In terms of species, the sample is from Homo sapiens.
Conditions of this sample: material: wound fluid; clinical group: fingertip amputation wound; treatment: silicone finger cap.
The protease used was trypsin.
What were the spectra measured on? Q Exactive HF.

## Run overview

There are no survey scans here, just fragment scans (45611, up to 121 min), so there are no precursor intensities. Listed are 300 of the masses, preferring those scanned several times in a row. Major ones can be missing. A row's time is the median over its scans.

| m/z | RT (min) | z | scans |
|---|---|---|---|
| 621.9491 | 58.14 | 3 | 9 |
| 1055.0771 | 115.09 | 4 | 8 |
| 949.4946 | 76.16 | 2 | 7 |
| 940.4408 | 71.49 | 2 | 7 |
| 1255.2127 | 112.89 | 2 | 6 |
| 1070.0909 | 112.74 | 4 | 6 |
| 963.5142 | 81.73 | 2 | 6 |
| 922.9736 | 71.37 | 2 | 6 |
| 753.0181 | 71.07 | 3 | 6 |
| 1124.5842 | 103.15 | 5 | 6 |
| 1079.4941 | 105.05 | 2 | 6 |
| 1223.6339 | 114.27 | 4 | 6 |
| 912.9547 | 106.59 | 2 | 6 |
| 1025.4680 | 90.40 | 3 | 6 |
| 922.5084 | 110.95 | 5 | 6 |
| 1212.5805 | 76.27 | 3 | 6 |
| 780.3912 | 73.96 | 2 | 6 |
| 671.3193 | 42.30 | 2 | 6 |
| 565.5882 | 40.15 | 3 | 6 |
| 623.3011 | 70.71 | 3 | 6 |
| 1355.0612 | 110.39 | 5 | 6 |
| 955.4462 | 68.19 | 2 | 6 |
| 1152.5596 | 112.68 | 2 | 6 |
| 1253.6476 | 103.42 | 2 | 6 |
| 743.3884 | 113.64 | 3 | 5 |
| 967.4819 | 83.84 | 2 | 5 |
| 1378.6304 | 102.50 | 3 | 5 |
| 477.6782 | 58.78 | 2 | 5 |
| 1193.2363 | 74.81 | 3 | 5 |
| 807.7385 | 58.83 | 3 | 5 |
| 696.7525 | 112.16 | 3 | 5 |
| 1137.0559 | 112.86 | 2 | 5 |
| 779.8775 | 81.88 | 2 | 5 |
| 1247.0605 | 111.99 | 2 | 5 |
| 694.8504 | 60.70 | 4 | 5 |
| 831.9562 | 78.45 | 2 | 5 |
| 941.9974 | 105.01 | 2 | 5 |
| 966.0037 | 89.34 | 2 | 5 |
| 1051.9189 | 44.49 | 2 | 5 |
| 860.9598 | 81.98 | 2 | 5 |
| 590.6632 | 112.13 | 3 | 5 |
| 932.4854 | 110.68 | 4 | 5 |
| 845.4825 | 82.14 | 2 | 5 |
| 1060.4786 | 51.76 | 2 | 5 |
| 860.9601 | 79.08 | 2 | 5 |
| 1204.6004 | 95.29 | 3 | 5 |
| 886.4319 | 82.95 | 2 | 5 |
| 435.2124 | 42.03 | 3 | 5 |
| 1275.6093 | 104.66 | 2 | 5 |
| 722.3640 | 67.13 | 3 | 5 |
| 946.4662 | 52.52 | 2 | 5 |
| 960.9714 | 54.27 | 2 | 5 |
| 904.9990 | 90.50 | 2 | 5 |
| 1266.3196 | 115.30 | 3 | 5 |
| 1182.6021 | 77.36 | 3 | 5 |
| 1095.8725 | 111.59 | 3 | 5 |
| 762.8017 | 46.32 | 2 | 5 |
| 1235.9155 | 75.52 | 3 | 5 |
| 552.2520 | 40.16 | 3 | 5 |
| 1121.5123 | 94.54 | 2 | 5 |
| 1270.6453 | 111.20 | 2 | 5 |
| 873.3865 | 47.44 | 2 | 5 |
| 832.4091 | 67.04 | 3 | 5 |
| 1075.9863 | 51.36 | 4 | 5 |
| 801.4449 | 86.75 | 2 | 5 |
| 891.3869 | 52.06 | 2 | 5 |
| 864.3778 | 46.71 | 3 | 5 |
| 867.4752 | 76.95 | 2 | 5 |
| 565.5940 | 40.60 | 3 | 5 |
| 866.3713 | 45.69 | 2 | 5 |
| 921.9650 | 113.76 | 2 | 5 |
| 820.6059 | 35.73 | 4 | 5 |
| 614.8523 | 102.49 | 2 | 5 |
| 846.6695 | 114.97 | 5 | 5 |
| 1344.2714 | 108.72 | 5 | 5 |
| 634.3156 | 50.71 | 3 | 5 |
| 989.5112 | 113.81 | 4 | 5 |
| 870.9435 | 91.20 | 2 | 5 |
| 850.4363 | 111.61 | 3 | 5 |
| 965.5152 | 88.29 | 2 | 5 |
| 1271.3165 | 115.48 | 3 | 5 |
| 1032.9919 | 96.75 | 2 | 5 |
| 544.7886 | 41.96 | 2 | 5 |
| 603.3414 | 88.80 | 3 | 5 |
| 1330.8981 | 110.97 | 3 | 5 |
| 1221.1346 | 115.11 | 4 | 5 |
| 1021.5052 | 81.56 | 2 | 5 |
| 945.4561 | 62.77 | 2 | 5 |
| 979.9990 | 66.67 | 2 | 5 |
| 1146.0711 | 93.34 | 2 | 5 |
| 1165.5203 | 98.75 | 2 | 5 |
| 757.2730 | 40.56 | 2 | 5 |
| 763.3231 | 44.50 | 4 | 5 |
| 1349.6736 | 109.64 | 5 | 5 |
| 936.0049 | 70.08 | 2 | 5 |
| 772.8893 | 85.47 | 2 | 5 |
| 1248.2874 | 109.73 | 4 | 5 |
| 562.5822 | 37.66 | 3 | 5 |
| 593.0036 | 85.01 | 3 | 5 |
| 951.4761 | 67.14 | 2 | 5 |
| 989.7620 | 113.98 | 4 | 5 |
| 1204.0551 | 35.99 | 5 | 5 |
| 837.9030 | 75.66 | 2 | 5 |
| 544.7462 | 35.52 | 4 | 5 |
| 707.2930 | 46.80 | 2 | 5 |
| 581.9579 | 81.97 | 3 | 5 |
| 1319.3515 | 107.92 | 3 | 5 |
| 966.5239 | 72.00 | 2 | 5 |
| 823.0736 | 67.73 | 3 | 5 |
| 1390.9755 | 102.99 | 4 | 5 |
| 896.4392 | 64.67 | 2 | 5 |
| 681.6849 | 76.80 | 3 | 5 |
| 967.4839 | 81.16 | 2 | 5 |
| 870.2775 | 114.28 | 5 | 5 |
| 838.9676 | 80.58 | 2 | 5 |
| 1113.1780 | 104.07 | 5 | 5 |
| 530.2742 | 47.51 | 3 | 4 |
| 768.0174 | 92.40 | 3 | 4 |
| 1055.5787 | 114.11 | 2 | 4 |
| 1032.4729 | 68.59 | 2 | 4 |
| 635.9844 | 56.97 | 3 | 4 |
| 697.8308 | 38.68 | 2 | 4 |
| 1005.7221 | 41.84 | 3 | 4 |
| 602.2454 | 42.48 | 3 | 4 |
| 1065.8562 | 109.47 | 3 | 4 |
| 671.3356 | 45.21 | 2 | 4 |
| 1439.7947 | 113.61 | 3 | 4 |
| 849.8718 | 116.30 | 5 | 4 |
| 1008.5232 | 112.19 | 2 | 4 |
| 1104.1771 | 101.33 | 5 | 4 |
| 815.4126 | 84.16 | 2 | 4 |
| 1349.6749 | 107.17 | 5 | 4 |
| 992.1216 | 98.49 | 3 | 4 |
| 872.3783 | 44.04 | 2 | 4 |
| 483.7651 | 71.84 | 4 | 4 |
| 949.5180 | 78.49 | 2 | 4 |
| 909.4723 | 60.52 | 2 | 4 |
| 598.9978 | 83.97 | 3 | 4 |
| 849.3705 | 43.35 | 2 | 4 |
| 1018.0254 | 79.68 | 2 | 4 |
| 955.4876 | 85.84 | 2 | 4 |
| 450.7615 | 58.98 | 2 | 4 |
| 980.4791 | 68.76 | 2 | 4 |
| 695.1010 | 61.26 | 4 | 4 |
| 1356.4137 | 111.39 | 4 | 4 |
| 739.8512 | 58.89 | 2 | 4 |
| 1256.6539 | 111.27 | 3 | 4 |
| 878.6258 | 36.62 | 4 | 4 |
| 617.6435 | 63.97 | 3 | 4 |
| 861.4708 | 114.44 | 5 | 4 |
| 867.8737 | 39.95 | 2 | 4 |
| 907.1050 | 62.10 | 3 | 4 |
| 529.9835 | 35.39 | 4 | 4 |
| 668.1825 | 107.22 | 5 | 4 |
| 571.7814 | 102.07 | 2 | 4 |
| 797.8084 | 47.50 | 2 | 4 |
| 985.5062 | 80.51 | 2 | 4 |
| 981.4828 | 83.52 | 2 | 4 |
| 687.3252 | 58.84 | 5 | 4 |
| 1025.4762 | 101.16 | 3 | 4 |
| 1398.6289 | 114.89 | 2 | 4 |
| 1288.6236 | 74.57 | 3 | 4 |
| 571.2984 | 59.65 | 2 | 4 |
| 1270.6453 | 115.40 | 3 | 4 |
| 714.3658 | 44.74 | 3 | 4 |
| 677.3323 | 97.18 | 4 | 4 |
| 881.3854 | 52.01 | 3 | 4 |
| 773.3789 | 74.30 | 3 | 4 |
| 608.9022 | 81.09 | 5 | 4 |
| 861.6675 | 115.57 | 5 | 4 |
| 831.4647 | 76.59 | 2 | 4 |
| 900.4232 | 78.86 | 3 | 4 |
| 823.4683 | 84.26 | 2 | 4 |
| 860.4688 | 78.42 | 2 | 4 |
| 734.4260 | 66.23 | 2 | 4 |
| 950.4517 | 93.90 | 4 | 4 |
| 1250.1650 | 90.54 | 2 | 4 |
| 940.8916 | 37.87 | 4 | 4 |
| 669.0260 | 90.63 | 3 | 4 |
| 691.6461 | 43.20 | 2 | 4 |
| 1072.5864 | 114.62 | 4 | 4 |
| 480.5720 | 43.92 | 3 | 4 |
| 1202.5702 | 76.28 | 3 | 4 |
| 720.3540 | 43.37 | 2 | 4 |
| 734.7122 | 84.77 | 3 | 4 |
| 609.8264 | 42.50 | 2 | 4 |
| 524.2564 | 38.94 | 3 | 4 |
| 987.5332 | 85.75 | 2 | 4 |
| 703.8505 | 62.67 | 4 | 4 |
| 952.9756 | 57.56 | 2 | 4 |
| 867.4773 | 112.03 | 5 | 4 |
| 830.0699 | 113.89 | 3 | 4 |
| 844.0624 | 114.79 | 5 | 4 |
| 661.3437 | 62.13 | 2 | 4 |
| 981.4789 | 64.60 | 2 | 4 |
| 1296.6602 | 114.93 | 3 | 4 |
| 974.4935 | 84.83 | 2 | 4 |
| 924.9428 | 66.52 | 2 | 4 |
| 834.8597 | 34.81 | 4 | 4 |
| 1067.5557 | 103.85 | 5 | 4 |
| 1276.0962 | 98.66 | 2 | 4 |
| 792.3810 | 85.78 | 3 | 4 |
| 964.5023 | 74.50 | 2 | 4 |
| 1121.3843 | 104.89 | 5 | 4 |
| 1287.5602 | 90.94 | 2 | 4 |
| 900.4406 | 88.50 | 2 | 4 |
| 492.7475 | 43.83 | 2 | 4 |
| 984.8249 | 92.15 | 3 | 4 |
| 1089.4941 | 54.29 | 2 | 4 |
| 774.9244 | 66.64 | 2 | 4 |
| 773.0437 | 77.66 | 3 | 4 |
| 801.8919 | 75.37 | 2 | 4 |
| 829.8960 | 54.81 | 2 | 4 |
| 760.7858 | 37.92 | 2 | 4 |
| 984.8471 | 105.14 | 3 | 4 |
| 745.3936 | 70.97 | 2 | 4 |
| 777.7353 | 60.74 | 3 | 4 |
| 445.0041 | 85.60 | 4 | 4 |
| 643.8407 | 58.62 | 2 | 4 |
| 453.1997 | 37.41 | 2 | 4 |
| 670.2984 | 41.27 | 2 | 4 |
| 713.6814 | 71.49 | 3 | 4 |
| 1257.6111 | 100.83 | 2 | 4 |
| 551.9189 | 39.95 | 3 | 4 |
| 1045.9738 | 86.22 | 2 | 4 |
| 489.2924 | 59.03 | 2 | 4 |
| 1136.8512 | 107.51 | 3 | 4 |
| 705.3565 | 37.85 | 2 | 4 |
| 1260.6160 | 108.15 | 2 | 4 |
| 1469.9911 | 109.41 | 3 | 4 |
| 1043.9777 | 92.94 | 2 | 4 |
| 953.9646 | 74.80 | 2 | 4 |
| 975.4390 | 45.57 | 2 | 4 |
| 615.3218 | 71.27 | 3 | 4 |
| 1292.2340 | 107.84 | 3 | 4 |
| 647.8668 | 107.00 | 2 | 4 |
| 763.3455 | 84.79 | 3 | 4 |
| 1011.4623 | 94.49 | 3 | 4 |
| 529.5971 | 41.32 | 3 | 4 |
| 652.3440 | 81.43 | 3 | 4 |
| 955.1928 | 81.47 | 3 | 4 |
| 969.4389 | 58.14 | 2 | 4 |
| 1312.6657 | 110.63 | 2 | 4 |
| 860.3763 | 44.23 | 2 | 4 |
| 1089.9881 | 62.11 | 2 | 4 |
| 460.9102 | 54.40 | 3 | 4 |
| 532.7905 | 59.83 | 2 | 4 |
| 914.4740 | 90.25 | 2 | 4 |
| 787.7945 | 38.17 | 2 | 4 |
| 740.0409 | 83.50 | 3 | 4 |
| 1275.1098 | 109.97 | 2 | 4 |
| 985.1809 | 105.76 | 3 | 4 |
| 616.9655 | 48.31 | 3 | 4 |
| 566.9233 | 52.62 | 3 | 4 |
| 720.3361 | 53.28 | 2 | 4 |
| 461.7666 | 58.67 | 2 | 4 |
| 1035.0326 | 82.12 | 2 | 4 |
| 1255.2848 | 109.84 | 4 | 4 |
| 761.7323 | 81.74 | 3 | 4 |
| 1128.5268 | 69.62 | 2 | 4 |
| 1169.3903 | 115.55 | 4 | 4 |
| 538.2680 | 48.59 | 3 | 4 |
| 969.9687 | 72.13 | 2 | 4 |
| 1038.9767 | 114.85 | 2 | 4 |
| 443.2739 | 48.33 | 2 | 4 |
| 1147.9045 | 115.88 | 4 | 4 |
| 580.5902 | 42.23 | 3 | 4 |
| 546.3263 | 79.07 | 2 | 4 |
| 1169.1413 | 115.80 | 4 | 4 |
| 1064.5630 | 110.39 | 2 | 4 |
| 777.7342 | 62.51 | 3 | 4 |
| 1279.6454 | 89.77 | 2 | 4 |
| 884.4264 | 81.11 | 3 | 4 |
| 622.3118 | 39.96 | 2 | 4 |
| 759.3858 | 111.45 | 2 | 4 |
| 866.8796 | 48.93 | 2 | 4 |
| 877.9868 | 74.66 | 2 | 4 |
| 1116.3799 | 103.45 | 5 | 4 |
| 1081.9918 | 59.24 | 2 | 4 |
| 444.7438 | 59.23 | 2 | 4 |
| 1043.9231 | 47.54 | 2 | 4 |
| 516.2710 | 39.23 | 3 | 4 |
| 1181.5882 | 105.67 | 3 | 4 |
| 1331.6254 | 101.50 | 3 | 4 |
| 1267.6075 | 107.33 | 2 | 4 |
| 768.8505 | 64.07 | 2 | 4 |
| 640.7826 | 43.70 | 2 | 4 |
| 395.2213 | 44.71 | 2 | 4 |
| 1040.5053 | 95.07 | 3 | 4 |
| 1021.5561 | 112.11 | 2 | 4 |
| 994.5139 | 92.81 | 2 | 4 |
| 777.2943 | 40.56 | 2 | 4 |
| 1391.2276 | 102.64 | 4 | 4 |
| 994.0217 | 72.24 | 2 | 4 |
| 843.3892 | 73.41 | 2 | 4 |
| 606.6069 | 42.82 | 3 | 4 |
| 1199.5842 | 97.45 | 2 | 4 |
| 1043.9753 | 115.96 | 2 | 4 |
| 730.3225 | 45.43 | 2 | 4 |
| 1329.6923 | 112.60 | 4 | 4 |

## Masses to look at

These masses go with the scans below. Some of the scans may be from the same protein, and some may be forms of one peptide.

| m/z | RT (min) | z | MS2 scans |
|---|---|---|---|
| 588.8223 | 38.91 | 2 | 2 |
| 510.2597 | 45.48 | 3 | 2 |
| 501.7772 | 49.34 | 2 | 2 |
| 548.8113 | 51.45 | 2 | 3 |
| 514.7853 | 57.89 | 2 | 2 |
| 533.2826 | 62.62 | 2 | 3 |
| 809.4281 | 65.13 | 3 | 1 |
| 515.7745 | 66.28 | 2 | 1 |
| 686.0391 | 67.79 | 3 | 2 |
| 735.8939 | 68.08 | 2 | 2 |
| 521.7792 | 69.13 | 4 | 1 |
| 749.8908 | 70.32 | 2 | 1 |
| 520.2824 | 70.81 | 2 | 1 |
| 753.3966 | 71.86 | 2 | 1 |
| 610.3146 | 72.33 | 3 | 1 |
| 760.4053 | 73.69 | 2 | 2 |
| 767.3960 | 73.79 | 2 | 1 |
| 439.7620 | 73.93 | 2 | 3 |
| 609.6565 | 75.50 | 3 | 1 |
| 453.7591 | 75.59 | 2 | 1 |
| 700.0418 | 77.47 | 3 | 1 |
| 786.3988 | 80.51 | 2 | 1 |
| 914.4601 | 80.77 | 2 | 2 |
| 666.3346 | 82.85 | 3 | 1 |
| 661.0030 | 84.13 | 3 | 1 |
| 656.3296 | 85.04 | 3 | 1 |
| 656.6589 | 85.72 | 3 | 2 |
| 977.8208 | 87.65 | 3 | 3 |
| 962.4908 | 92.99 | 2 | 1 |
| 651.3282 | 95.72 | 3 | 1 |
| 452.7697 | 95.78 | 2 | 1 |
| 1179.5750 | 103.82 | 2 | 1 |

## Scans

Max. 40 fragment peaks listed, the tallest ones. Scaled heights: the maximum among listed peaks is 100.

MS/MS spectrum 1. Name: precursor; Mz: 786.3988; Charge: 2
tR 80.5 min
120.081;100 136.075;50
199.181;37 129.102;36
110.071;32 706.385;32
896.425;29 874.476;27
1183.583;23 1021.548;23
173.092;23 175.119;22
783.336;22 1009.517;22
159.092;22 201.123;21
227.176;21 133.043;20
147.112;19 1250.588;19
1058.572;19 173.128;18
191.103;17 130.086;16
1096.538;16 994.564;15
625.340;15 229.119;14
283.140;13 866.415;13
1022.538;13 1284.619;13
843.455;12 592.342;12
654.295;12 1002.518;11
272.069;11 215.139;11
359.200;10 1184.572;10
Candidate: VELLHNPAFC(+57.02)SLAT
Chance of being right: 0.85
Alternatives: none of these (0.15)
Peak annotations:
110.071 → immonium H
120.081 → immonium F
133.043 → immonium C(cam)
173.092 → y2-H2O
191.103 → y2
201.123 → a2
229.119 → b2
283.140 → int(NPA)
592.342 → b5
706.385 → b6
866.415 → y8
874.476 → b8
1021.548 → b9
1250.588 → b11-H2O

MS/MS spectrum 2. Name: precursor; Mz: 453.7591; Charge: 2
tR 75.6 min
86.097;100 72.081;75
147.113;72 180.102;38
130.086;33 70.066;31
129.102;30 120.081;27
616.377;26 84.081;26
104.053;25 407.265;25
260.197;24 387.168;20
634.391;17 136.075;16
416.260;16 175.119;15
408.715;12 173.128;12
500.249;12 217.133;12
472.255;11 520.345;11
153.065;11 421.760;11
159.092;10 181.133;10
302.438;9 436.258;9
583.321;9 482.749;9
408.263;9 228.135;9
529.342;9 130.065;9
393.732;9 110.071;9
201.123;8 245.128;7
Candidate: (+27.99)-LMNIFLK
Chance of being right: 0.90
Peak annotations:
84.081 → immonium K-NH3
86.097 → immonium L/I
104.053 → immonium M
120.081 → immonium F
129.102 → y1-H2O
130.086 → y1-NH3
147.113 → y1
228.135 → int(NI)
245.128 → a2
260.197 → y2
387.168 → b3
407.265 → y3
472.255 → a4
500.249 → b4
520.345 → y4
634.391 → y5

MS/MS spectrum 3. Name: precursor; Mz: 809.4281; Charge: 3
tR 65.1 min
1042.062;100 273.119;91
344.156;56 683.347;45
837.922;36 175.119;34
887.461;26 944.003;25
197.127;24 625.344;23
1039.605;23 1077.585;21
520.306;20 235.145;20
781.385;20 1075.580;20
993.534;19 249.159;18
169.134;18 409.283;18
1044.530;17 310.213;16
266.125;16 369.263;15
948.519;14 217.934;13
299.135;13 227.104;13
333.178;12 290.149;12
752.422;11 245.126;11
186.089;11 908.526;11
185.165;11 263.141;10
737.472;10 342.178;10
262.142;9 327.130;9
Candidate: SGQAPVLVIYEDS(+27.99)KRPSGIPER
Chance of being right: 0.30
Alternatives: SGQAPVLVIYEDSKRPS(+27.99)GIPER (0.10); none of these (0.60)
The fragments leave the site open.
Peak annotations, taking the likeliest candidate:
169.134 → int(PV-CO)
175.119 → y1
186.089 → int(GQ)
197.127 → int(PV)
227.104 → int(PE)
245.126 → a3
273.119 → b3
310.213 → int(PVL)
327.130 → b4-NH3
344.156 → b4
409.283 → int(PVLV)
520.306 → y9^2
752.422 → b8
781.385 → y13^2
837.922 → y14^2
887.461 → y15^2
944.003 → y16^2
993.534 → y17^2
1039.605 → y9
1042.062 → y18^2
1077.585 → y19^2

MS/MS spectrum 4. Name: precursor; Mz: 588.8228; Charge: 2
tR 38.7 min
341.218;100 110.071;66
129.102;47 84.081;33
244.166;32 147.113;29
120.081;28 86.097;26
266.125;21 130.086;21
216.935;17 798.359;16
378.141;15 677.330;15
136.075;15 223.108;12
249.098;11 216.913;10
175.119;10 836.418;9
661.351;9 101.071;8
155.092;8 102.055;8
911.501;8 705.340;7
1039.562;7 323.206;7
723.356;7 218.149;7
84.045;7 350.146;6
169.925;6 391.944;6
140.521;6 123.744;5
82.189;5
Candidate: HQQTVT(+27.99)IPPK
Chance of being right: 0.45
Alternatives: HQQT(+27.99)VTIPPK (0.40); none of these (0.15)
The fragments leave the site open.
Peak annotations, taking the likeliest candidate:
84.045 → immonium Q-NH3
84.081 → immonium K-NH3
86.097 → immonium L/I
101.071 → immonium Q
110.071 → immonium H
129.102 → y1-H2O
130.086 → y1-NH3
147.113 → y1
244.166 → y2
249.098 → b2-NH3
266.125 → b2
323.206 → y3-H2O
341.218 → y3
836.418 → b7

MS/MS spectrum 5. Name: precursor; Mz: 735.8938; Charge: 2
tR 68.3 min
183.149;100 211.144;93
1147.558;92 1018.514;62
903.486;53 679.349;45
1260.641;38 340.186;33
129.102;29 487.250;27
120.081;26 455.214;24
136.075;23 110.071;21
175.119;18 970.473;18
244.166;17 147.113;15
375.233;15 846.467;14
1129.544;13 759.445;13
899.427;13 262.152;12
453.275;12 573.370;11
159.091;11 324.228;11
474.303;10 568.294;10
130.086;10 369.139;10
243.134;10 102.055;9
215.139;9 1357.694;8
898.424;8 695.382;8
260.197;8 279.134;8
Candidate: IPIEDGSGEVVLSR
Chance of being right: 0.99
Peak annotations:
102.055 → immonium E
175.119 → y1
183.149 → a2
211.144 → b2
215.139 → int(IE-CO)
243.134 → int(IE)
262.152 → y2
324.228 → b3
340.186 → int(PIE)
375.233 → y3
453.275 → b4
455.214 → int(PIED)
474.303 → y4
568.294 → b5
573.370 → y5
679.349 → y13^2
846.467 → y8
898.424 → b9
903.486 → y9
1018.514 → y10
1129.544 → y11-H2O
1147.558 → y11
1260.641 → y12
1357.694 → y13

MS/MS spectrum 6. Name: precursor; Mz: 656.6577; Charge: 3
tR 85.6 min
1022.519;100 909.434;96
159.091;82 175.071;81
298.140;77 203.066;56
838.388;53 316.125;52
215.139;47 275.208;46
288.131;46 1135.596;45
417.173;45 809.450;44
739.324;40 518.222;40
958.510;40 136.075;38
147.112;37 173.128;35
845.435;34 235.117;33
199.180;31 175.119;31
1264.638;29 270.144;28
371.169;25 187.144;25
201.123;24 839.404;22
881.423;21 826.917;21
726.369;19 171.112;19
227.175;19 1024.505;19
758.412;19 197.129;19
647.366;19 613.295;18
Candidate: DSITTWEILAVS(+27.99)M(+15.99)SDKK
Chance of being right: 0.45
Alternatives: DSITTWEILAVSM(+15.99)S(+27.99)DKK (0.45)
The fragments leave the site open.
Peak annotations, taking the likeliest candidate:
147.112 → y1
159.091 → immonium W
171.112 → int(AV)
173.128 → int(SI-CO)
175.071 → a2
187.144 → int(IT-CO)
197.129 → int(IT-H2O)
199.180 → int(IL-CO)
201.123 → int(SI)
203.066 → b2
215.139 → int(IT)
227.175 → int(IL)
275.208 → y2
288.131 → int(TW)
298.140 → b3-H2O
417.173 → int(TWE)
518.222 → int(TTWE)
739.324 → y6
826.917 → y14^2
838.388 → y7
845.435 → y8-CH4SO
909.434 → y8
958.510 → y9-CH4SO
1022.519 → y9
1135.596 → y10
1264.638 → y11

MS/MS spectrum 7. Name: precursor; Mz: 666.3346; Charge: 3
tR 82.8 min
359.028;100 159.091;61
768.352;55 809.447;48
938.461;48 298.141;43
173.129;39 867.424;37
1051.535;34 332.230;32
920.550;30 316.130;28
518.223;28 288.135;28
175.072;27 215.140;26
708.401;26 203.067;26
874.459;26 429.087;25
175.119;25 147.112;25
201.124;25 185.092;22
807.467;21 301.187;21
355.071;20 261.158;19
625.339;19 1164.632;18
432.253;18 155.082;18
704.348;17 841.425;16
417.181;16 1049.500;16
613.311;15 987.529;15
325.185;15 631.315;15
Candidate: DSITTWEILAVSM(+15.99)SDK(+57.02)K
Chance of being right: 0.70
Alternatives: none of these (0.30)
Peak annotations:
147.112 → y1
159.091 → immonium W
175.072 → a2
203.067 → b2
298.141 → b3-H2O
332.230 → y2
518.223 → int(TTWE)
768.352 → y6
841.425 → y14^2
867.424 → y7
874.459 → y8-CH4SO
938.461 → y8
1051.535 → y9
1164.632 → y10

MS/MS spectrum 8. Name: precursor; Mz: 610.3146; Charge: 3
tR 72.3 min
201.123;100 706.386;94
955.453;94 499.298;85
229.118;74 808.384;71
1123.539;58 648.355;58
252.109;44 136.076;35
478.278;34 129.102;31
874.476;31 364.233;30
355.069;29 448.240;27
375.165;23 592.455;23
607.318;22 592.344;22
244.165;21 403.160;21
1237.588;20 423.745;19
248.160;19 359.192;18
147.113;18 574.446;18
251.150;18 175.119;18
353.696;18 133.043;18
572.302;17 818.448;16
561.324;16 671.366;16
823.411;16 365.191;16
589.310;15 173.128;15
Candidate: unknown

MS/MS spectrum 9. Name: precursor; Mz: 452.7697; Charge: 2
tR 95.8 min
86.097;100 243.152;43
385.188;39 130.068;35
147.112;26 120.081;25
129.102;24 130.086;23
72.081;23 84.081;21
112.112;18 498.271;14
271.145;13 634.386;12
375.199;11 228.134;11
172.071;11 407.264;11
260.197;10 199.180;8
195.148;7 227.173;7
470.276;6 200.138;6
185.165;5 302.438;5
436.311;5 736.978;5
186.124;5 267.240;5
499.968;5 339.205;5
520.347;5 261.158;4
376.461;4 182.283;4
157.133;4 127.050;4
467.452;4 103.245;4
Against scan 2, the neutral mass is about 1.98 Da lighter. The peaks in common include that scan's y1, y2, y3, y4 and y5. Moved by the same mass: scan 2's b3 to 385.188, b4 to 498.271.
Candidate: (+26.02)-LMNIFLK
Chance of being right: 0.90
Peak annotations:
84.081 → immonium K-NH3
86.097 → immonium L/I
112.112 → a1
120.081 → immonium F
129.102 → y1-H2O
130.086 → y1-NH3
147.112 → y1
200.138 → int(NI-CO)
228.134 → int(NI)
243.152 → a2
260.197 → y2
261.158 → int(IF)
271.145 → b2
375.199 → int(NIF)
385.188 → b3
407.264 → y3
470.276 → a4
498.271 → b4
520.347 → y4
634.386 → y5

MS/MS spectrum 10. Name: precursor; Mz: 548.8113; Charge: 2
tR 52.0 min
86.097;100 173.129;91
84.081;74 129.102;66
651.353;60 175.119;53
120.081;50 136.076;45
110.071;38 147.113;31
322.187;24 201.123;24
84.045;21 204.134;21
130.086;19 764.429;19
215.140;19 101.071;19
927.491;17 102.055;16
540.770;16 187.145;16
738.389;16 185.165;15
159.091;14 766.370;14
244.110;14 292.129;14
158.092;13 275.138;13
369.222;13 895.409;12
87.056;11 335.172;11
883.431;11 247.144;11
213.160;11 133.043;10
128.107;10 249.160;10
Candidate: PAATRGPSLAR
Chance of being right: 0.45
Alternatives: none of these (0.55)
Peak annotations:
86.097 → immonium L/I
158.092 → y1-NH3
175.119 → y1
651.353 → b7
738.389 → b8

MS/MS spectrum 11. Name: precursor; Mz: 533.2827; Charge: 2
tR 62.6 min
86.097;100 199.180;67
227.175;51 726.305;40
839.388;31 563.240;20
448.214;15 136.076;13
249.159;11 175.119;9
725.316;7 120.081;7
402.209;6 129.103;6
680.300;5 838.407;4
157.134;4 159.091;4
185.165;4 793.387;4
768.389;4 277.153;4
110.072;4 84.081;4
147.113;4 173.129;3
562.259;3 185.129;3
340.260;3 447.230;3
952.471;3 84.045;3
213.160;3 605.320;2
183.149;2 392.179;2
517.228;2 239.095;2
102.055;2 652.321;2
Candidate: LLIYDAS(+27.99)SR
Chance of being right: 0.45
Alternatives: LLIYDASS(+27.99)R (0.45)
The fragments leave the site open.
Peak annotations, taking the likeliest candidate:
86.097 → immonium L/I
136.076 → immonium Y
175.119 → y1
199.180 → a2
227.175 → b2
249.159 → int(IY-CO)
277.153 → int(IY)
340.260 → b3
392.179 → int(IYD)
448.214 → y4
563.240 → y5
726.305 → y6
839.388 → y7
952.471 → y8

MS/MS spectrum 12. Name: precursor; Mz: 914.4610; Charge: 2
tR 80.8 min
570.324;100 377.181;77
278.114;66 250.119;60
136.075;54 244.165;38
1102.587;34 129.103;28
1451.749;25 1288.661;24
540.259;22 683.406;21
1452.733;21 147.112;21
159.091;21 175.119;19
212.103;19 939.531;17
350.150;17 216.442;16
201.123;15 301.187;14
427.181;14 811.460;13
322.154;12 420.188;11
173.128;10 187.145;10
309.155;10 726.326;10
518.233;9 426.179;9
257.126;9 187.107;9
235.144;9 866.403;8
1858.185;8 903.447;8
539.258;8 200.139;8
Candidate: NYVYWYQQLPGTAPK
Chance of being right: 0.99
Peak annotations:
129.103 → y1-H2O
136.075 → immonium Y
147.112 → y1
159.091 → immonium W
244.165 → y2
250.119 → a2
257.126 → int(QQ)
278.114 → b2
322.154 → int(YW-CO)
350.150 → int(YW)
377.181 → b3
420.188 → int(YQQ)
570.324 → y6
683.406 → y7
726.326 → b5
811.460 → y8
939.531 → y9
1102.587 → y10
1288.661 → y11
1451.749 → y12

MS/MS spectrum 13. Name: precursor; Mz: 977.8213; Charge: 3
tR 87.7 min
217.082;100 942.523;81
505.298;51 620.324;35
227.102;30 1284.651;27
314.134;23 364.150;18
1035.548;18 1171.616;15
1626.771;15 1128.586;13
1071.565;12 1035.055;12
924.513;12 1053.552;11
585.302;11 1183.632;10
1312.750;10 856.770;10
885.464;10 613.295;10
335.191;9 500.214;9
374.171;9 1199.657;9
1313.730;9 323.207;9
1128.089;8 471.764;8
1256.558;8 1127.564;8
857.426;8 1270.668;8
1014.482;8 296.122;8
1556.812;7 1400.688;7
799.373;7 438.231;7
Candidate: SEFPESWLWNVEDLKEPPKN(+0.98)GISTK
Chance of being right: 0.98
Peak annotations:
217.082 → b2
227.102 → int(PE)
296.122 → int(PES-H2O)
314.134 → int(PES)
323.207 → int(PPK)
335.191 → y3
364.150 → b3
374.171 → int(EFP)
438.231 → int(PPKN(+0.98))
471.764 → y9^2
500.214 → int(PESW)
505.298 → y5
613.295 → int(PESWL)
620.324 → y6
799.373 → int(PESWLW)
856.770 → y22^3
885.464 → y16^2
924.513 → y9-H2O
942.523 → y9
1035.055 → y18^2
1035.548 → y18^2 isotope
1053.552 → y10-H2O
1071.565 → y10
1128.089 → y19^2
1128.586 → y19^2 isotope
1171.616 → y20^2
1199.657 → y11
1284.651 → y22^2
1312.750 → y12
1556.812 → y14

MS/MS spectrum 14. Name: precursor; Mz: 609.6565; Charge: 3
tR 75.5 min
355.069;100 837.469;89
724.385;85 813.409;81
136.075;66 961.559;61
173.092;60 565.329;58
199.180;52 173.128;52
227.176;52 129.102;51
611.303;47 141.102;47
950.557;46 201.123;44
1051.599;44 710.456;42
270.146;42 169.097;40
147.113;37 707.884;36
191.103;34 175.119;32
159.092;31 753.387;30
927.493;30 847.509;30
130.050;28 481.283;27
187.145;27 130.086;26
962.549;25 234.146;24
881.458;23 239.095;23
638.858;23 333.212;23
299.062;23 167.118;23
Compared with scan 1, the neutral mass is about 255.16 Da heavier. Shared peaks include that scan's y2. Shifted by that mass: scan 1's b5 to 847.509 (b7 here), b6 to 961.559 (b8 here).
Candidate: VRVELLHNPAFC(+57.02)SLAT
Chance of being right: 0.90
Peak annotations:
173.092 → y2-H2O
191.103 → y2
481.283 → b8^2
565.329 → b10^2
638.858 → b11^2
710.456 → b6
753.387 → b13-H2O^2
847.509 → b7
961.559 → b8

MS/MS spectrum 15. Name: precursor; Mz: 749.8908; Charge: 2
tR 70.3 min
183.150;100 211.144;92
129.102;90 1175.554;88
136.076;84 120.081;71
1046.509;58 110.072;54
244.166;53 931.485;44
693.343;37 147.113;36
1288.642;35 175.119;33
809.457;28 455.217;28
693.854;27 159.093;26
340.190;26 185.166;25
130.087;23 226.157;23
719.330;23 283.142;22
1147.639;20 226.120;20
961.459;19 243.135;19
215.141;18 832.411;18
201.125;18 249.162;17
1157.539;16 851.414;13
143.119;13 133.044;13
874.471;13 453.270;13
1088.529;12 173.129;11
Candidate: IPIEDGS(+27.99)GEVVLSR
Chance of being right: 0.45
Alternatives: IPIEDGSGEVVLS(+27.99)R (0.40); none of these (0.15)
The fragments leave the site open.
Peak annotations, taking the likeliest candidate:
175.119 → y1
183.150 → a2
211.144 → b2
340.190 → int(PIE)
453.270 → b4
455.217 → int(PIED)
693.343 → y13^2
874.471 → y8
931.485 → y9
1046.509 → y10
1157.539 → y11-H2O
1175.554 → y11
1288.642 → y12

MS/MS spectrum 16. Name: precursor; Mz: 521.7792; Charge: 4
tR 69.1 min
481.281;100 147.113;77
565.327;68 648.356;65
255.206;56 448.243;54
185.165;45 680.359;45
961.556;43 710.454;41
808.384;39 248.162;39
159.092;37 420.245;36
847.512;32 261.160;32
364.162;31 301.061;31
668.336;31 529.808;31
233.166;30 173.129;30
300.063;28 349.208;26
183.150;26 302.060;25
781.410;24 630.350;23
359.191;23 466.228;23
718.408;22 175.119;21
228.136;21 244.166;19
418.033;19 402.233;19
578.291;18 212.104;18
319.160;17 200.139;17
Relative to scan 14, the neutral mass is about 257.14 Da heavier. The peaks in common include scan 14's b6, b7, b8, b8^2 and b10^2.
Candidate: VRVELLHNPAFC(+57.02)S(+27.99)LATTK
Chance of being right: 0.85
Alternatives: none of these (0.15)
Peak annotations:
147.113 → y1
212.104 → int(NP)
248.162 → y2
349.208 → y3
402.233 → y4-H2O
420.245 → y4
481.281 → b8^2
529.808 → b9^2
565.327 → b10^2
630.350 → y6-H2O
648.356 → y6
710.454 → b6
808.384 → y7
847.512 → b7
961.556 → b8

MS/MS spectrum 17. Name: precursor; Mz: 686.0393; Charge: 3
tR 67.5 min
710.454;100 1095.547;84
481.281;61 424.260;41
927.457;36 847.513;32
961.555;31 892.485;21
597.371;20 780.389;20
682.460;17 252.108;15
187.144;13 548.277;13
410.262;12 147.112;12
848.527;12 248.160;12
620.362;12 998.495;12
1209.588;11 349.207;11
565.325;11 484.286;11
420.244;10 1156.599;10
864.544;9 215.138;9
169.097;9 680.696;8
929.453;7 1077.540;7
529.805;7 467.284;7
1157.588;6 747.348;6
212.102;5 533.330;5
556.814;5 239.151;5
Relative to scan 16, this peptide measures about 27.99 Da lighter. The peaks in common include scan 16's b8, b8^2, b9^2, b10^2, y1, y2, y3 and y4. Shifted by that mass: that scan's y6 to 620.362, y7 to 780.389.
Candidate: VRVELLHNPAFC(+57.02)SLATTK
Chance of being right: 0.99
Peak annotations:
147.112 → y1
169.097 → int(PA)
212.102 → int(NP)
239.151 → b2-NH3
248.160 → y2
252.108 → int(HN)
349.207 → y3
420.244 → y4
424.260 → b7^2
481.281 → b8^2
484.286 → b4
529.805 → b9^2
533.330 → y5
548.277 → y10^2
556.814 → b10-NH3^2
565.325 → b10^2
597.371 → b5
620.362 → y6
682.460 → a6
710.454 → b6
780.389 → y7
847.513 → b7
927.457 → y8
961.555 → b8
998.495 → y9
1077.540 → y10-H2O
1095.547 → y10
1209.588 → y11

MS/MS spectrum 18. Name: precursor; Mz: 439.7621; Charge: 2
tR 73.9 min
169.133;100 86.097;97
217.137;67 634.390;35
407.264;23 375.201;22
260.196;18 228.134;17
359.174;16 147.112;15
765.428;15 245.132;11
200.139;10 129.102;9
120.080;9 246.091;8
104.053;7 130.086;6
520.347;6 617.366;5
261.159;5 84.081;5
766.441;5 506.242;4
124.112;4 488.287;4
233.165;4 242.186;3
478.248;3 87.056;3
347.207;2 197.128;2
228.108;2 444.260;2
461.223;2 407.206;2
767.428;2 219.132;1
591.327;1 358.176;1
Compared with scan 9, this peptide measures about 26.02 Da lighter. Shared peaks include that scan's y1, y2, y3, y4 and y5. Moved by the same mass: scan 9's b2 to 245.132, b3 to 359.174.
Candidate: LMNIFLK
Chance of being right: 0.99
Peak annotations:
84.081 → immonium K-NH3
86.097 → immonium L/I
87.056 → immonium N
104.053 → immonium M
120.080 → immonium F
129.102 → y1-H2O
130.086 → y1-NH3
147.112 → y1
200.139 → int(NI-CO)
217.137 → a2
228.134 → int(NI)
233.165 → int(IF-CO)
242.186 → y2-H2O
245.132 → b2
246.091 → int(MN)
260.196 → y2
261.159 → int(IF)
359.174 → b3
375.201 → int(NIF)
407.264 → y3
488.287 → int(NIFL)
506.242 → int(MNIF)
520.347 → y4
617.366 → y5-NH3
634.390 → y5
765.428 → y6

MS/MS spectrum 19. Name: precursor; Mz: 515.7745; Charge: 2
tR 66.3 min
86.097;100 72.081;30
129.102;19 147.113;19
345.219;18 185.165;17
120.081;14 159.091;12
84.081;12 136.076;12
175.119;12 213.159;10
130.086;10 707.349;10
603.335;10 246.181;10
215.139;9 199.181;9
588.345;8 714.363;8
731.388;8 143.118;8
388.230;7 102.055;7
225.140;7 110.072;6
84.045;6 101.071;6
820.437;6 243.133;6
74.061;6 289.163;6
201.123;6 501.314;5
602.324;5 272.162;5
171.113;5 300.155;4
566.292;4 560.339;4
Candidate: (+27.99)-TGLQEVEVK
Chance of being right: 0.45
Alternatives: T(+27.99)GLQEVEVK (0.35); none of these (0.20)
The fragments leave the site open.
Peak annotations, taking the likeliest candidate:
72.081 → immonium V
74.061 → immonium T
84.045 → immonium E-H2O
84.081 → immonium K-NH3
86.097 → immonium L/I
101.071 → immonium Q
102.055 → a1
129.102 → y1-H2O
130.086 → y1-NH3
143.118 → int(GL-CO)
147.113 → y1
171.113 → int(GL)
246.181 → y2
272.162 → a3
300.155 → b3
603.335 → y5
714.363 → y6-NH3
731.388 → y6

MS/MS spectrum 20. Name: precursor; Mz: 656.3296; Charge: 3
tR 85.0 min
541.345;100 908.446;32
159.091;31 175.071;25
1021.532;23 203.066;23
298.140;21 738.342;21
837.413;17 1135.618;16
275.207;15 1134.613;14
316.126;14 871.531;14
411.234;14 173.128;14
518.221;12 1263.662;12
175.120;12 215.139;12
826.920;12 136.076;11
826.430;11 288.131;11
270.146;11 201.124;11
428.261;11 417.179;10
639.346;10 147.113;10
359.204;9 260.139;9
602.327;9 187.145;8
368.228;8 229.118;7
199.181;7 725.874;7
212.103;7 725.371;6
Candidate: no reliable match

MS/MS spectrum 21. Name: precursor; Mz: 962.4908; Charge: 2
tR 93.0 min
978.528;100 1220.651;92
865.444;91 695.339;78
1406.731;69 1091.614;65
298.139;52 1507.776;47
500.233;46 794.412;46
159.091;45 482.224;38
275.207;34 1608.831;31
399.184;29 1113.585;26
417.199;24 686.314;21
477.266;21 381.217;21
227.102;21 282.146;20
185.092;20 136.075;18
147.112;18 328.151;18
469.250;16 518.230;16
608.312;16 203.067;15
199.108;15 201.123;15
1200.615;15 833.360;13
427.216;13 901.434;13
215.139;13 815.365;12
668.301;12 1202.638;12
Candidate: DSITTWEILAVSMSDKK
Chance of being right: 0.99
Peak annotations:
147.112 → y1
159.091 → immonium W
201.123 → int(SI)
203.067 → b2
215.139 → int(IT)
275.207 → y2
298.139 → b3-H2O
399.184 → b4-H2O
417.199 → b4
477.266 → y4
500.233 → b5-H2O
608.312 → y5
686.314 → b6-H2O
695.339 → y6
794.412 → y7
815.365 → b7-H2O
833.360 → b7
865.444 → y8
978.528 → y9
1091.614 → y10
1202.638 → y11-H2O
1220.651 → y11
1406.731 → y12
1507.776 → y13
1608.831 → y14

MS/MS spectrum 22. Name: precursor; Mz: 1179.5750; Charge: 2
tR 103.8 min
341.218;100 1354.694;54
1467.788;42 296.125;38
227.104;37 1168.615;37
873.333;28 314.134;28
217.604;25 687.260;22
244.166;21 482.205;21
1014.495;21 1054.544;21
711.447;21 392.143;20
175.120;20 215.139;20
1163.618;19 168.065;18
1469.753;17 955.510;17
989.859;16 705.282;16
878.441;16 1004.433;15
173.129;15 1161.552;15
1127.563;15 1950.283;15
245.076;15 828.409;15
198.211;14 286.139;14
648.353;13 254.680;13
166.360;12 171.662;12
Candidate: S(+27.99)EFPESWLWNVEDLKEPPK
Chance of being right: 0.70
Alternatives: (+27.99)-SEFPESWLWNVEDLKEPPK (0.15)
The fragments leave the site open.
Peak annotations, taking the likeliest candidate:
227.104 → int(PE)
244.166 → y2
245.076 → b2
296.125 → int(PES-H2O)
314.134 → int(PES)
341.218 → y3
392.143 → b3
687.260 → b6-H2O
705.282 → b6
711.447 → y6
873.333 → b7-H2O
955.510 → y8
1004.433 → b8
1168.615 → y10
1354.694 → y11
1467.788 → y12

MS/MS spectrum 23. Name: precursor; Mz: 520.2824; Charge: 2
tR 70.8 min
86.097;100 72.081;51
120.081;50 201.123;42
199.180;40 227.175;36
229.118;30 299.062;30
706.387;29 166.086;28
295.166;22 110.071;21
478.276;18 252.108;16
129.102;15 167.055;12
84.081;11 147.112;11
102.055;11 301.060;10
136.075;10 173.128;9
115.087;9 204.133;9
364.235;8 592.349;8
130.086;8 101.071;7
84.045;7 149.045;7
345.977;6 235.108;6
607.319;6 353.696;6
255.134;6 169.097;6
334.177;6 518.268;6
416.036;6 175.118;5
Relative to scan 1, this peptide measures about 532.23 Da lighter. The peaks in common include that scan's b2, b5 and b6. Moved by the same mass: scan 1's y8 to 334.177 (y3 here).
Candidate: VELLHNPAF
Chance of being right: 0.90
Peak annotations:
72.081 → immonium V
84.045 → immonium E-H2O
86.097 → immonium L/I
102.055 → immonium E
110.071 → immonium H
120.081 → immonium F
166.086 → y1
169.097 → int(PA)
199.180 → int(LL-CO)
201.123 → a2
227.175 → int(LL)
229.118 → b2
252.108 → int(HN)
334.177 → y3
353.696 → b6^2
364.235 → int(LLH)
478.276 → int(LLHN)
592.349 → b5
706.387 → b6

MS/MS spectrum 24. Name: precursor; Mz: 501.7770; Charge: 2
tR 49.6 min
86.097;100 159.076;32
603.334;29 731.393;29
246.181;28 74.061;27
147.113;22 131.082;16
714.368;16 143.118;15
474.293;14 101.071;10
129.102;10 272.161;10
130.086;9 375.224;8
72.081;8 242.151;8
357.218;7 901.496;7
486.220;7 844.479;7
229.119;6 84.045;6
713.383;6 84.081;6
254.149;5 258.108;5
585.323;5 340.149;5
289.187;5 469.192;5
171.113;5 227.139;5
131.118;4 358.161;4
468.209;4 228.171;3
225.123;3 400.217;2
Candidate: TGLQEVEVK
Chance of being right: 0.99
Peak annotations:
72.081 → immonium V
74.061 → a1
84.045 → immonium E-H2O
84.081 → immonium K-NH3
86.097 → immonium L/I
101.071 → immonium Q
129.102 → y1-H2O
130.086 → y1-NH3
131.082 → a2
143.118 → int(GL-CO)
147.113 → y1
159.076 → b2
171.113 → int(GL)
228.171 → y2-H2O
229.119 → int(EV)
242.151 → int(LQ)
246.181 → y2
254.149 → b3-H2O
258.108 → int(QE)
272.161 → b3
340.149 → int(EVE-H2O)
358.161 → int(EVE)
375.224 → y3
400.217 → b4
474.293 → y4
486.220 → int(QEVE)
585.323 → y5-H2O
603.334 → y5
713.383 → y6-H2O
714.368 → y6-NH3
731.393 → y6
844.479 → y7
901.496 → y8

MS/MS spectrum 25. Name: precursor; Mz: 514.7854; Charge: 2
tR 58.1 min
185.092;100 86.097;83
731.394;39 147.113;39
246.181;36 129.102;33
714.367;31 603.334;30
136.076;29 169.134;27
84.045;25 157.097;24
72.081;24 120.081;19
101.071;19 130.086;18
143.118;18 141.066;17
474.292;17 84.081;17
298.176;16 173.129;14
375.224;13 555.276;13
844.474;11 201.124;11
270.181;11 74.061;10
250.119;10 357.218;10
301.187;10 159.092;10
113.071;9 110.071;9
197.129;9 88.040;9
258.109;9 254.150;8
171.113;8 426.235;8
Against scan 24, the neutral mass is about 26.02 Da heavier. The peaks in common include that scan's y1, y2, y3, y4, y5, y6 and y7. Moved by the same mass: scan 24's b2 to 185.092, b3 to 298.176, b4 to 426.235.
Candidate: (+26.02)-TGLQEVEVK
Chance of being right: 0.90
Peak annotations:
72.081 → immonium V
74.061 → immonium T
84.045 → immonium E-H2O
84.081 → immonium K-NH3
86.097 → immonium L/I
101.071 → immonium Q
129.102 → y1-H2O
130.086 → y1-NH3
143.118 → int(GL-CO)
147.113 → y1
157.097 → a2
171.113 → int(GL)
185.092 → b2
246.181 → y2
258.109 → int(QE)
270.181 → a3
298.176 → b3
375.224 → y3
426.235 → b4
474.292 → y4
555.276 → b5
603.334 → y5
714.367 → y6-NH3
731.394 → y6
844.474 → y7

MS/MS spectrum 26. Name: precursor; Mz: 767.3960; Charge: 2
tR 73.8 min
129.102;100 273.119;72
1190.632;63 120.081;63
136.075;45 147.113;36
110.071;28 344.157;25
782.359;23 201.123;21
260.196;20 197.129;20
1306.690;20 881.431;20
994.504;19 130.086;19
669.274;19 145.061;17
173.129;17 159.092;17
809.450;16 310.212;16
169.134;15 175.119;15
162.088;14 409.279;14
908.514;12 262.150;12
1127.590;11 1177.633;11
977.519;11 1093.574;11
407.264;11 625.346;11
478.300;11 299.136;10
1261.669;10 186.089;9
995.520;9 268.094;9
Candidate: SGQAPVLVIYEDS(+27.99)K
Chance of being right: 0.85
Alternatives: none of these (0.15)
Peak annotations:
129.102 → y1-H2O
130.086 → y1-NH3
136.075 → immonium Y
145.061 → b2
147.113 → y1
169.134 → int(PV-CO)
186.089 → int(GQ)
197.129 → int(PV)
273.119 → b3
310.212 → int(PVL)
344.157 → b4
409.279 → int(PVLV)
669.274 → y5
782.359 → y6
881.431 → y7
994.504 → y8
1093.574 → y9
1190.632 → y10
1261.669 → y11

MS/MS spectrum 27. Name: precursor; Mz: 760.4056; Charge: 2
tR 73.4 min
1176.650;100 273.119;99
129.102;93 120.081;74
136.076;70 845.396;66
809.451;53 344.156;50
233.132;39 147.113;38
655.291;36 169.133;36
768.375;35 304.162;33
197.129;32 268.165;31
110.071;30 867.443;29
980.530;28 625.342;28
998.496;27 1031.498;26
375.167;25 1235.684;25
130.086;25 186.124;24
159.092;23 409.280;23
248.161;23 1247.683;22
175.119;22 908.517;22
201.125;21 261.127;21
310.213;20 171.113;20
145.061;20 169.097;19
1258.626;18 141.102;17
Candidate: SGQAPVLVIYE(+14.02)DSK
Chance of being right: 0.35
Alternatives: SGQAPVLVIYED(+14.02)SK (0.15); none of these (0.50)
The fragments leave the site open.
Peak annotations, taking the likeliest candidate:
129.102 → y1-H2O
130.086 → y1-NH3
136.076 → immonium Y
145.061 → b2
147.113 → y1
268.165 → int(APV)
273.119 → b3
310.213 → int(PVL)
344.156 → b4
409.280 → int(PVLV)
655.291 → y5
768.375 → y6
867.443 → y7
980.530 → y8
1176.650 → y10
1247.683 → y11

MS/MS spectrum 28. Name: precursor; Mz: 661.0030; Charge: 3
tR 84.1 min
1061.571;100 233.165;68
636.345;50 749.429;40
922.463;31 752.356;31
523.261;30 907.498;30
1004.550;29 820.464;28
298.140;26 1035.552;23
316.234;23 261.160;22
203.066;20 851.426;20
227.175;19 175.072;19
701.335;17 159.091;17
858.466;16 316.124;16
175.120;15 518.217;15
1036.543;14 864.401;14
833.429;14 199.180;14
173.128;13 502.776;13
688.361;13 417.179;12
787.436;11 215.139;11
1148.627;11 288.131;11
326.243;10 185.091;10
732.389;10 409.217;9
Candidate: DSITTWEILAVSMSDK(+57.02)K
Chance of being right: 0.35
Alternatives: DSITTWEILAVSM(+57.02)SDKK (0.15); DSITTWEILAVSMSD(+57.02)KK (0.15); none of these (0.35)
The fragments leave the site open.
Peak annotations, taking the likeliest candidate:
159.091 → immonium W
175.072 → a2
203.066 → b2
298.140 → b3-H2O
417.179 → int(TWE)
732.389 → y12^2
752.356 → y6
833.429 → y14^2
851.426 → y7
922.463 → y8
1035.552 → y9
1148.627 → y10

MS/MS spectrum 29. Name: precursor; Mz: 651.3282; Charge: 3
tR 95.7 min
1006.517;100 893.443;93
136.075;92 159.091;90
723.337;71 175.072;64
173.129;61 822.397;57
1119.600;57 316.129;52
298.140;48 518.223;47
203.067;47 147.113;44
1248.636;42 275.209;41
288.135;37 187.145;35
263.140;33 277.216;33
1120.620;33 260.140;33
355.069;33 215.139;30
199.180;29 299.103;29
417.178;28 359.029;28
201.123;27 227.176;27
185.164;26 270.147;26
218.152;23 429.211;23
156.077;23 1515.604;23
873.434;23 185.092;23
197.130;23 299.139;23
Candidate: DSITTWEILAVSMS(+27.99)DKK
Chance of being right: 0.45
Alternatives: DSITTWEILAVS(+27.99)MSDKK (0.40); none of these (0.15)
The fragments leave the site open.
Peak annotations, taking the likeliest candidate:
147.113 → y1
159.091 → immonium W
173.129 → int(SI-CO)
175.072 → a2
187.145 → int(IT-CO)
197.130 → int(IT-H2O)
199.180 → int(IL-CO)
201.123 → int(SI)
203.067 → b2
215.139 → int(IT)
227.176 → int(IL)
260.140 → int(TW-CO)
275.209 → y2
288.135 → int(TW)
298.140 → b3-H2O
316.129 → int(WE)
417.178 → int(TWE)
429.211 → int(WEI)
518.223 → int(TTWE)
723.337 → y6
822.397 → y7
893.443 → y8
1006.517 → y9
1119.600 → y10
1248.636 → y11

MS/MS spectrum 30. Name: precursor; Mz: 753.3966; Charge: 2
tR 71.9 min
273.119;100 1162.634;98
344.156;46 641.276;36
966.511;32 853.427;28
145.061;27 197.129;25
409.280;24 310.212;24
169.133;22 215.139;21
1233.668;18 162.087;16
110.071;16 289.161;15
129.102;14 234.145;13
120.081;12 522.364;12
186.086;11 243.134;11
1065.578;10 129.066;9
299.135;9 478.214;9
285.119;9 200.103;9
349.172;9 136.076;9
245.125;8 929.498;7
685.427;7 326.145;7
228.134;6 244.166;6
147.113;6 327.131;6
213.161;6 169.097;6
Relative to scan 26, this peptide measures about 28.00 Da lighter. Recurring here: scan 26's b2, b3, b4 and y1. Shifted by that mass: that scan's y5 to 641.276, y7 to 853.427, y8 to 966.511, y9 to 1065.578, y10 to 1162.634.
Candidate: SGQAPVLVIYEDSK
Chance of being right: 0.99
Peak annotations:
129.102 → y1-H2O
136.076 → immonium Y
145.061 → b2
147.113 → y1
169.097 → int(AP)
169.133 → int(PV-CO)
186.086 → int(GQ)
197.129 → int(PV)
200.103 → int(QA)
213.161 → int(VL)
234.145 → y2
245.125 → a3
273.119 → b3
310.212 → int(PVL)
326.145 → b4-H2O
327.131 → b4-NH3
344.156 → b4
349.172 → y3
409.280 → int(PVLV)
478.214 → y4
522.364 → int(PVLVI)
641.276 → y5
685.427 → int(PVLVIY)
853.427 → y7
966.511 → y8
1065.578 → y9
1162.634 → y10
1233.668 → y11

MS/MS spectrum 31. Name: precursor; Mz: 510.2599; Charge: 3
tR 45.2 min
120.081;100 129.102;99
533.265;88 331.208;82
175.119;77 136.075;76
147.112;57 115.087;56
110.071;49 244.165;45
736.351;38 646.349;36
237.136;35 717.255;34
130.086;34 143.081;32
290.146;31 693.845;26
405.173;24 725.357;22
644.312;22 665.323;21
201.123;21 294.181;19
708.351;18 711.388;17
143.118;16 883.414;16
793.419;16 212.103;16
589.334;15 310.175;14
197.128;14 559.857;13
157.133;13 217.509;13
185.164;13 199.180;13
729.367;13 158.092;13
Candidate: AAVYH(+57.02)HFISDGVR
Chance of being right: 0.35
Alternatives: AAVYHH(+57.02)FISDGVR (0.35); none of these (0.30)
The fragments leave the site open.
Peak annotations, taking the likeliest candidate:
110.071 → immonium H
115.087 → a2
120.081 → immonium F
136.075 → immonium Y
143.081 → b2
158.092 → y1-NH3
175.119 → y1
201.123 → int(IS)
331.208 → y3
533.265 → y5
644.312 → y10^2
646.349 → y6
693.845 → y11^2
708.351 → a6
729.367 → y12^2
736.351 → b6
793.419 → y7
883.414 → b7

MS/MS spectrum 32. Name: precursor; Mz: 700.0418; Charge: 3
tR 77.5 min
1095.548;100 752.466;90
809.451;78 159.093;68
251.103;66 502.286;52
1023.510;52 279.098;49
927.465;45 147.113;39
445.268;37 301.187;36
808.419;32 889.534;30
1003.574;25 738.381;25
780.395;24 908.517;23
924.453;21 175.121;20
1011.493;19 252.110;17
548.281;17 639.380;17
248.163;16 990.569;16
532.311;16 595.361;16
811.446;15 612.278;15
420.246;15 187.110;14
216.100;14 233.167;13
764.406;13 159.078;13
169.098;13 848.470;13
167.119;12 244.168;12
Relative to scan 17, this peptide measures about 42.01 Da heavier. The peaks in common include scan 17's y1, y2, y4, y7, y8, y10 and y10^2. Shifted by that mass, divided by the ion's charge: scan 17's b5 to 639.380, b6 to 752.466, b7 to 889.534, b7^2 to 445.268, b8 to 1003.574.
Candidate: (+42.01)-VRVELLHNPAFC(+57.02)SLATTK
Chance of being right: 0.50
Alternatives: none of these (0.50)
Peak annotations:
147.113 → y1
169.098 → int(PA)
248.163 → y2
252.110 → int(HN)
420.246 → y4
445.268 → b7^2
502.286 → b8^2
548.281 → y10^2
639.380 → b5
752.466 → b6
780.395 → y7
889.534 → b7
927.465 → y8
1003.574 → b8
1095.548 → y10

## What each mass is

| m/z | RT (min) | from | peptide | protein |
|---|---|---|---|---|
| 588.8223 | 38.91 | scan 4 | HQQTVT(+27.99)IPPK (site uncertain) | C3 |
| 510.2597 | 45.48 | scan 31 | AAVYH(+57.02)HFISDGVR (only a guess) | C3, if the peptide is right |
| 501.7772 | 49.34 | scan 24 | TGLQEVEVK | C3 |
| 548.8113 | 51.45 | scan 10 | PAATRGPSLAR (only a guess) | HELZ2, if the peptide is right |
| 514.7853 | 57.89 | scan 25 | (+26.02)-TGLQEVEVK | C3 |
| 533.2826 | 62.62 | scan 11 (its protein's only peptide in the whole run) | LLIYDAS(+27.99)SR (site uncertain) | IGKV3D-20 (rests on one peptide) |
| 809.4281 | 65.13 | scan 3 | SGQAPVLVIYEDS(+27.99)KRPSGIPER (only a guess) | IGLV3-10, if the peptide is right |
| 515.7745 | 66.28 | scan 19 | (+27.99)-TGLQEVEVK (site uncertain) | C3 |
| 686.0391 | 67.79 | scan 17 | VRVELLHNPAFC(+57.02)SLATTK | C3 |
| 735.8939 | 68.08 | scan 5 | IPIEDGSGEVVLSR | C3 |
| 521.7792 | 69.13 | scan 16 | VRVELLHNPAFC(+57.02)S(+27.99)LATTK | C3 |
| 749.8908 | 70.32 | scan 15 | IPIEDGS(+27.99)GEVVLSR (site uncertain) | C3 |
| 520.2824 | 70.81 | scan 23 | VELLHNPAF | C3 |
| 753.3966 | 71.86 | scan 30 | SGQAPVLVIYEDSK | IGLV3-10 |
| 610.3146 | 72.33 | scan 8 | no label | - |
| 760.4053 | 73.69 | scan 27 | SGQAPVLVIYE(+14.02)DSK (only a guess) | IGLV3-10, if the peptide is right |
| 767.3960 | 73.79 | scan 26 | SGQAPVLVIYEDS(+27.99)K | IGLV3-10 |
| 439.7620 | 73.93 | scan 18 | LMNIFLK | C3 |
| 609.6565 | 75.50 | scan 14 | VRVELLHNPAFC(+57.02)SLAT | C3 |
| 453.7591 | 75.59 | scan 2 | (+27.99)-LMNIFLK | C3 |
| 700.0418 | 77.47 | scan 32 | (+42.01)-VRVELLHNPAFC(+57.02)SLATTK (uncertain) | C3, if the peptide is right |
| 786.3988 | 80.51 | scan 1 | VELLHNPAFC(+57.02)SLAT | C3 |
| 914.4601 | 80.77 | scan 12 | NYVYWYQQLPGTAPK | IGLV1-47 |
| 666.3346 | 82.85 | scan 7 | DSITTWEILAVSM(+15.99)SDK(+57.02)K (uncertain) | C3, if the peptide is right |
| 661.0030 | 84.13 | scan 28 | DSITTWEILAVSMSDK(+57.02)K (only a guess) | C3, if the peptide is right |
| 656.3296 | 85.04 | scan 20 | no label | - |
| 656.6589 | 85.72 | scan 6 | DSITTWEILAVS(+27.99)M(+15.99)SDKK (site uncertain) | C3 |
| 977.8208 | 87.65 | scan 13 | SEFPESWLWNVEDLKEPPKN(+0.98)GISTK | C3 |
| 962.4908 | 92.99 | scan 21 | DSITTWEILAVSMSDKK | C3 |
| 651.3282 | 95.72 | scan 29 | DSITTWEILAVSMS(+27.99)DKK (site uncertain) | C3 |
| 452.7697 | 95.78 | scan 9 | (+26.02)-LMNIFLK | C3 |
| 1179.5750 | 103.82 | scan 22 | S(+27.99)EFPESWLWNVEDLKEPPK (site uncertain) | C3 |

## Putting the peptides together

- Scans 1, 2, 4, 5, 6, 9, 13, 14, 15, 16, 17, 18, 19, 21, 22, 23, 24, 25 and 29: 11 peptides of Complement C3 (C3, P01024). These scans cover residues 291-304, 765-813, 862-879, 882-891 and 905-913 of its 1663 residues. Scans 7, 28, 31 and 32 may belong here too.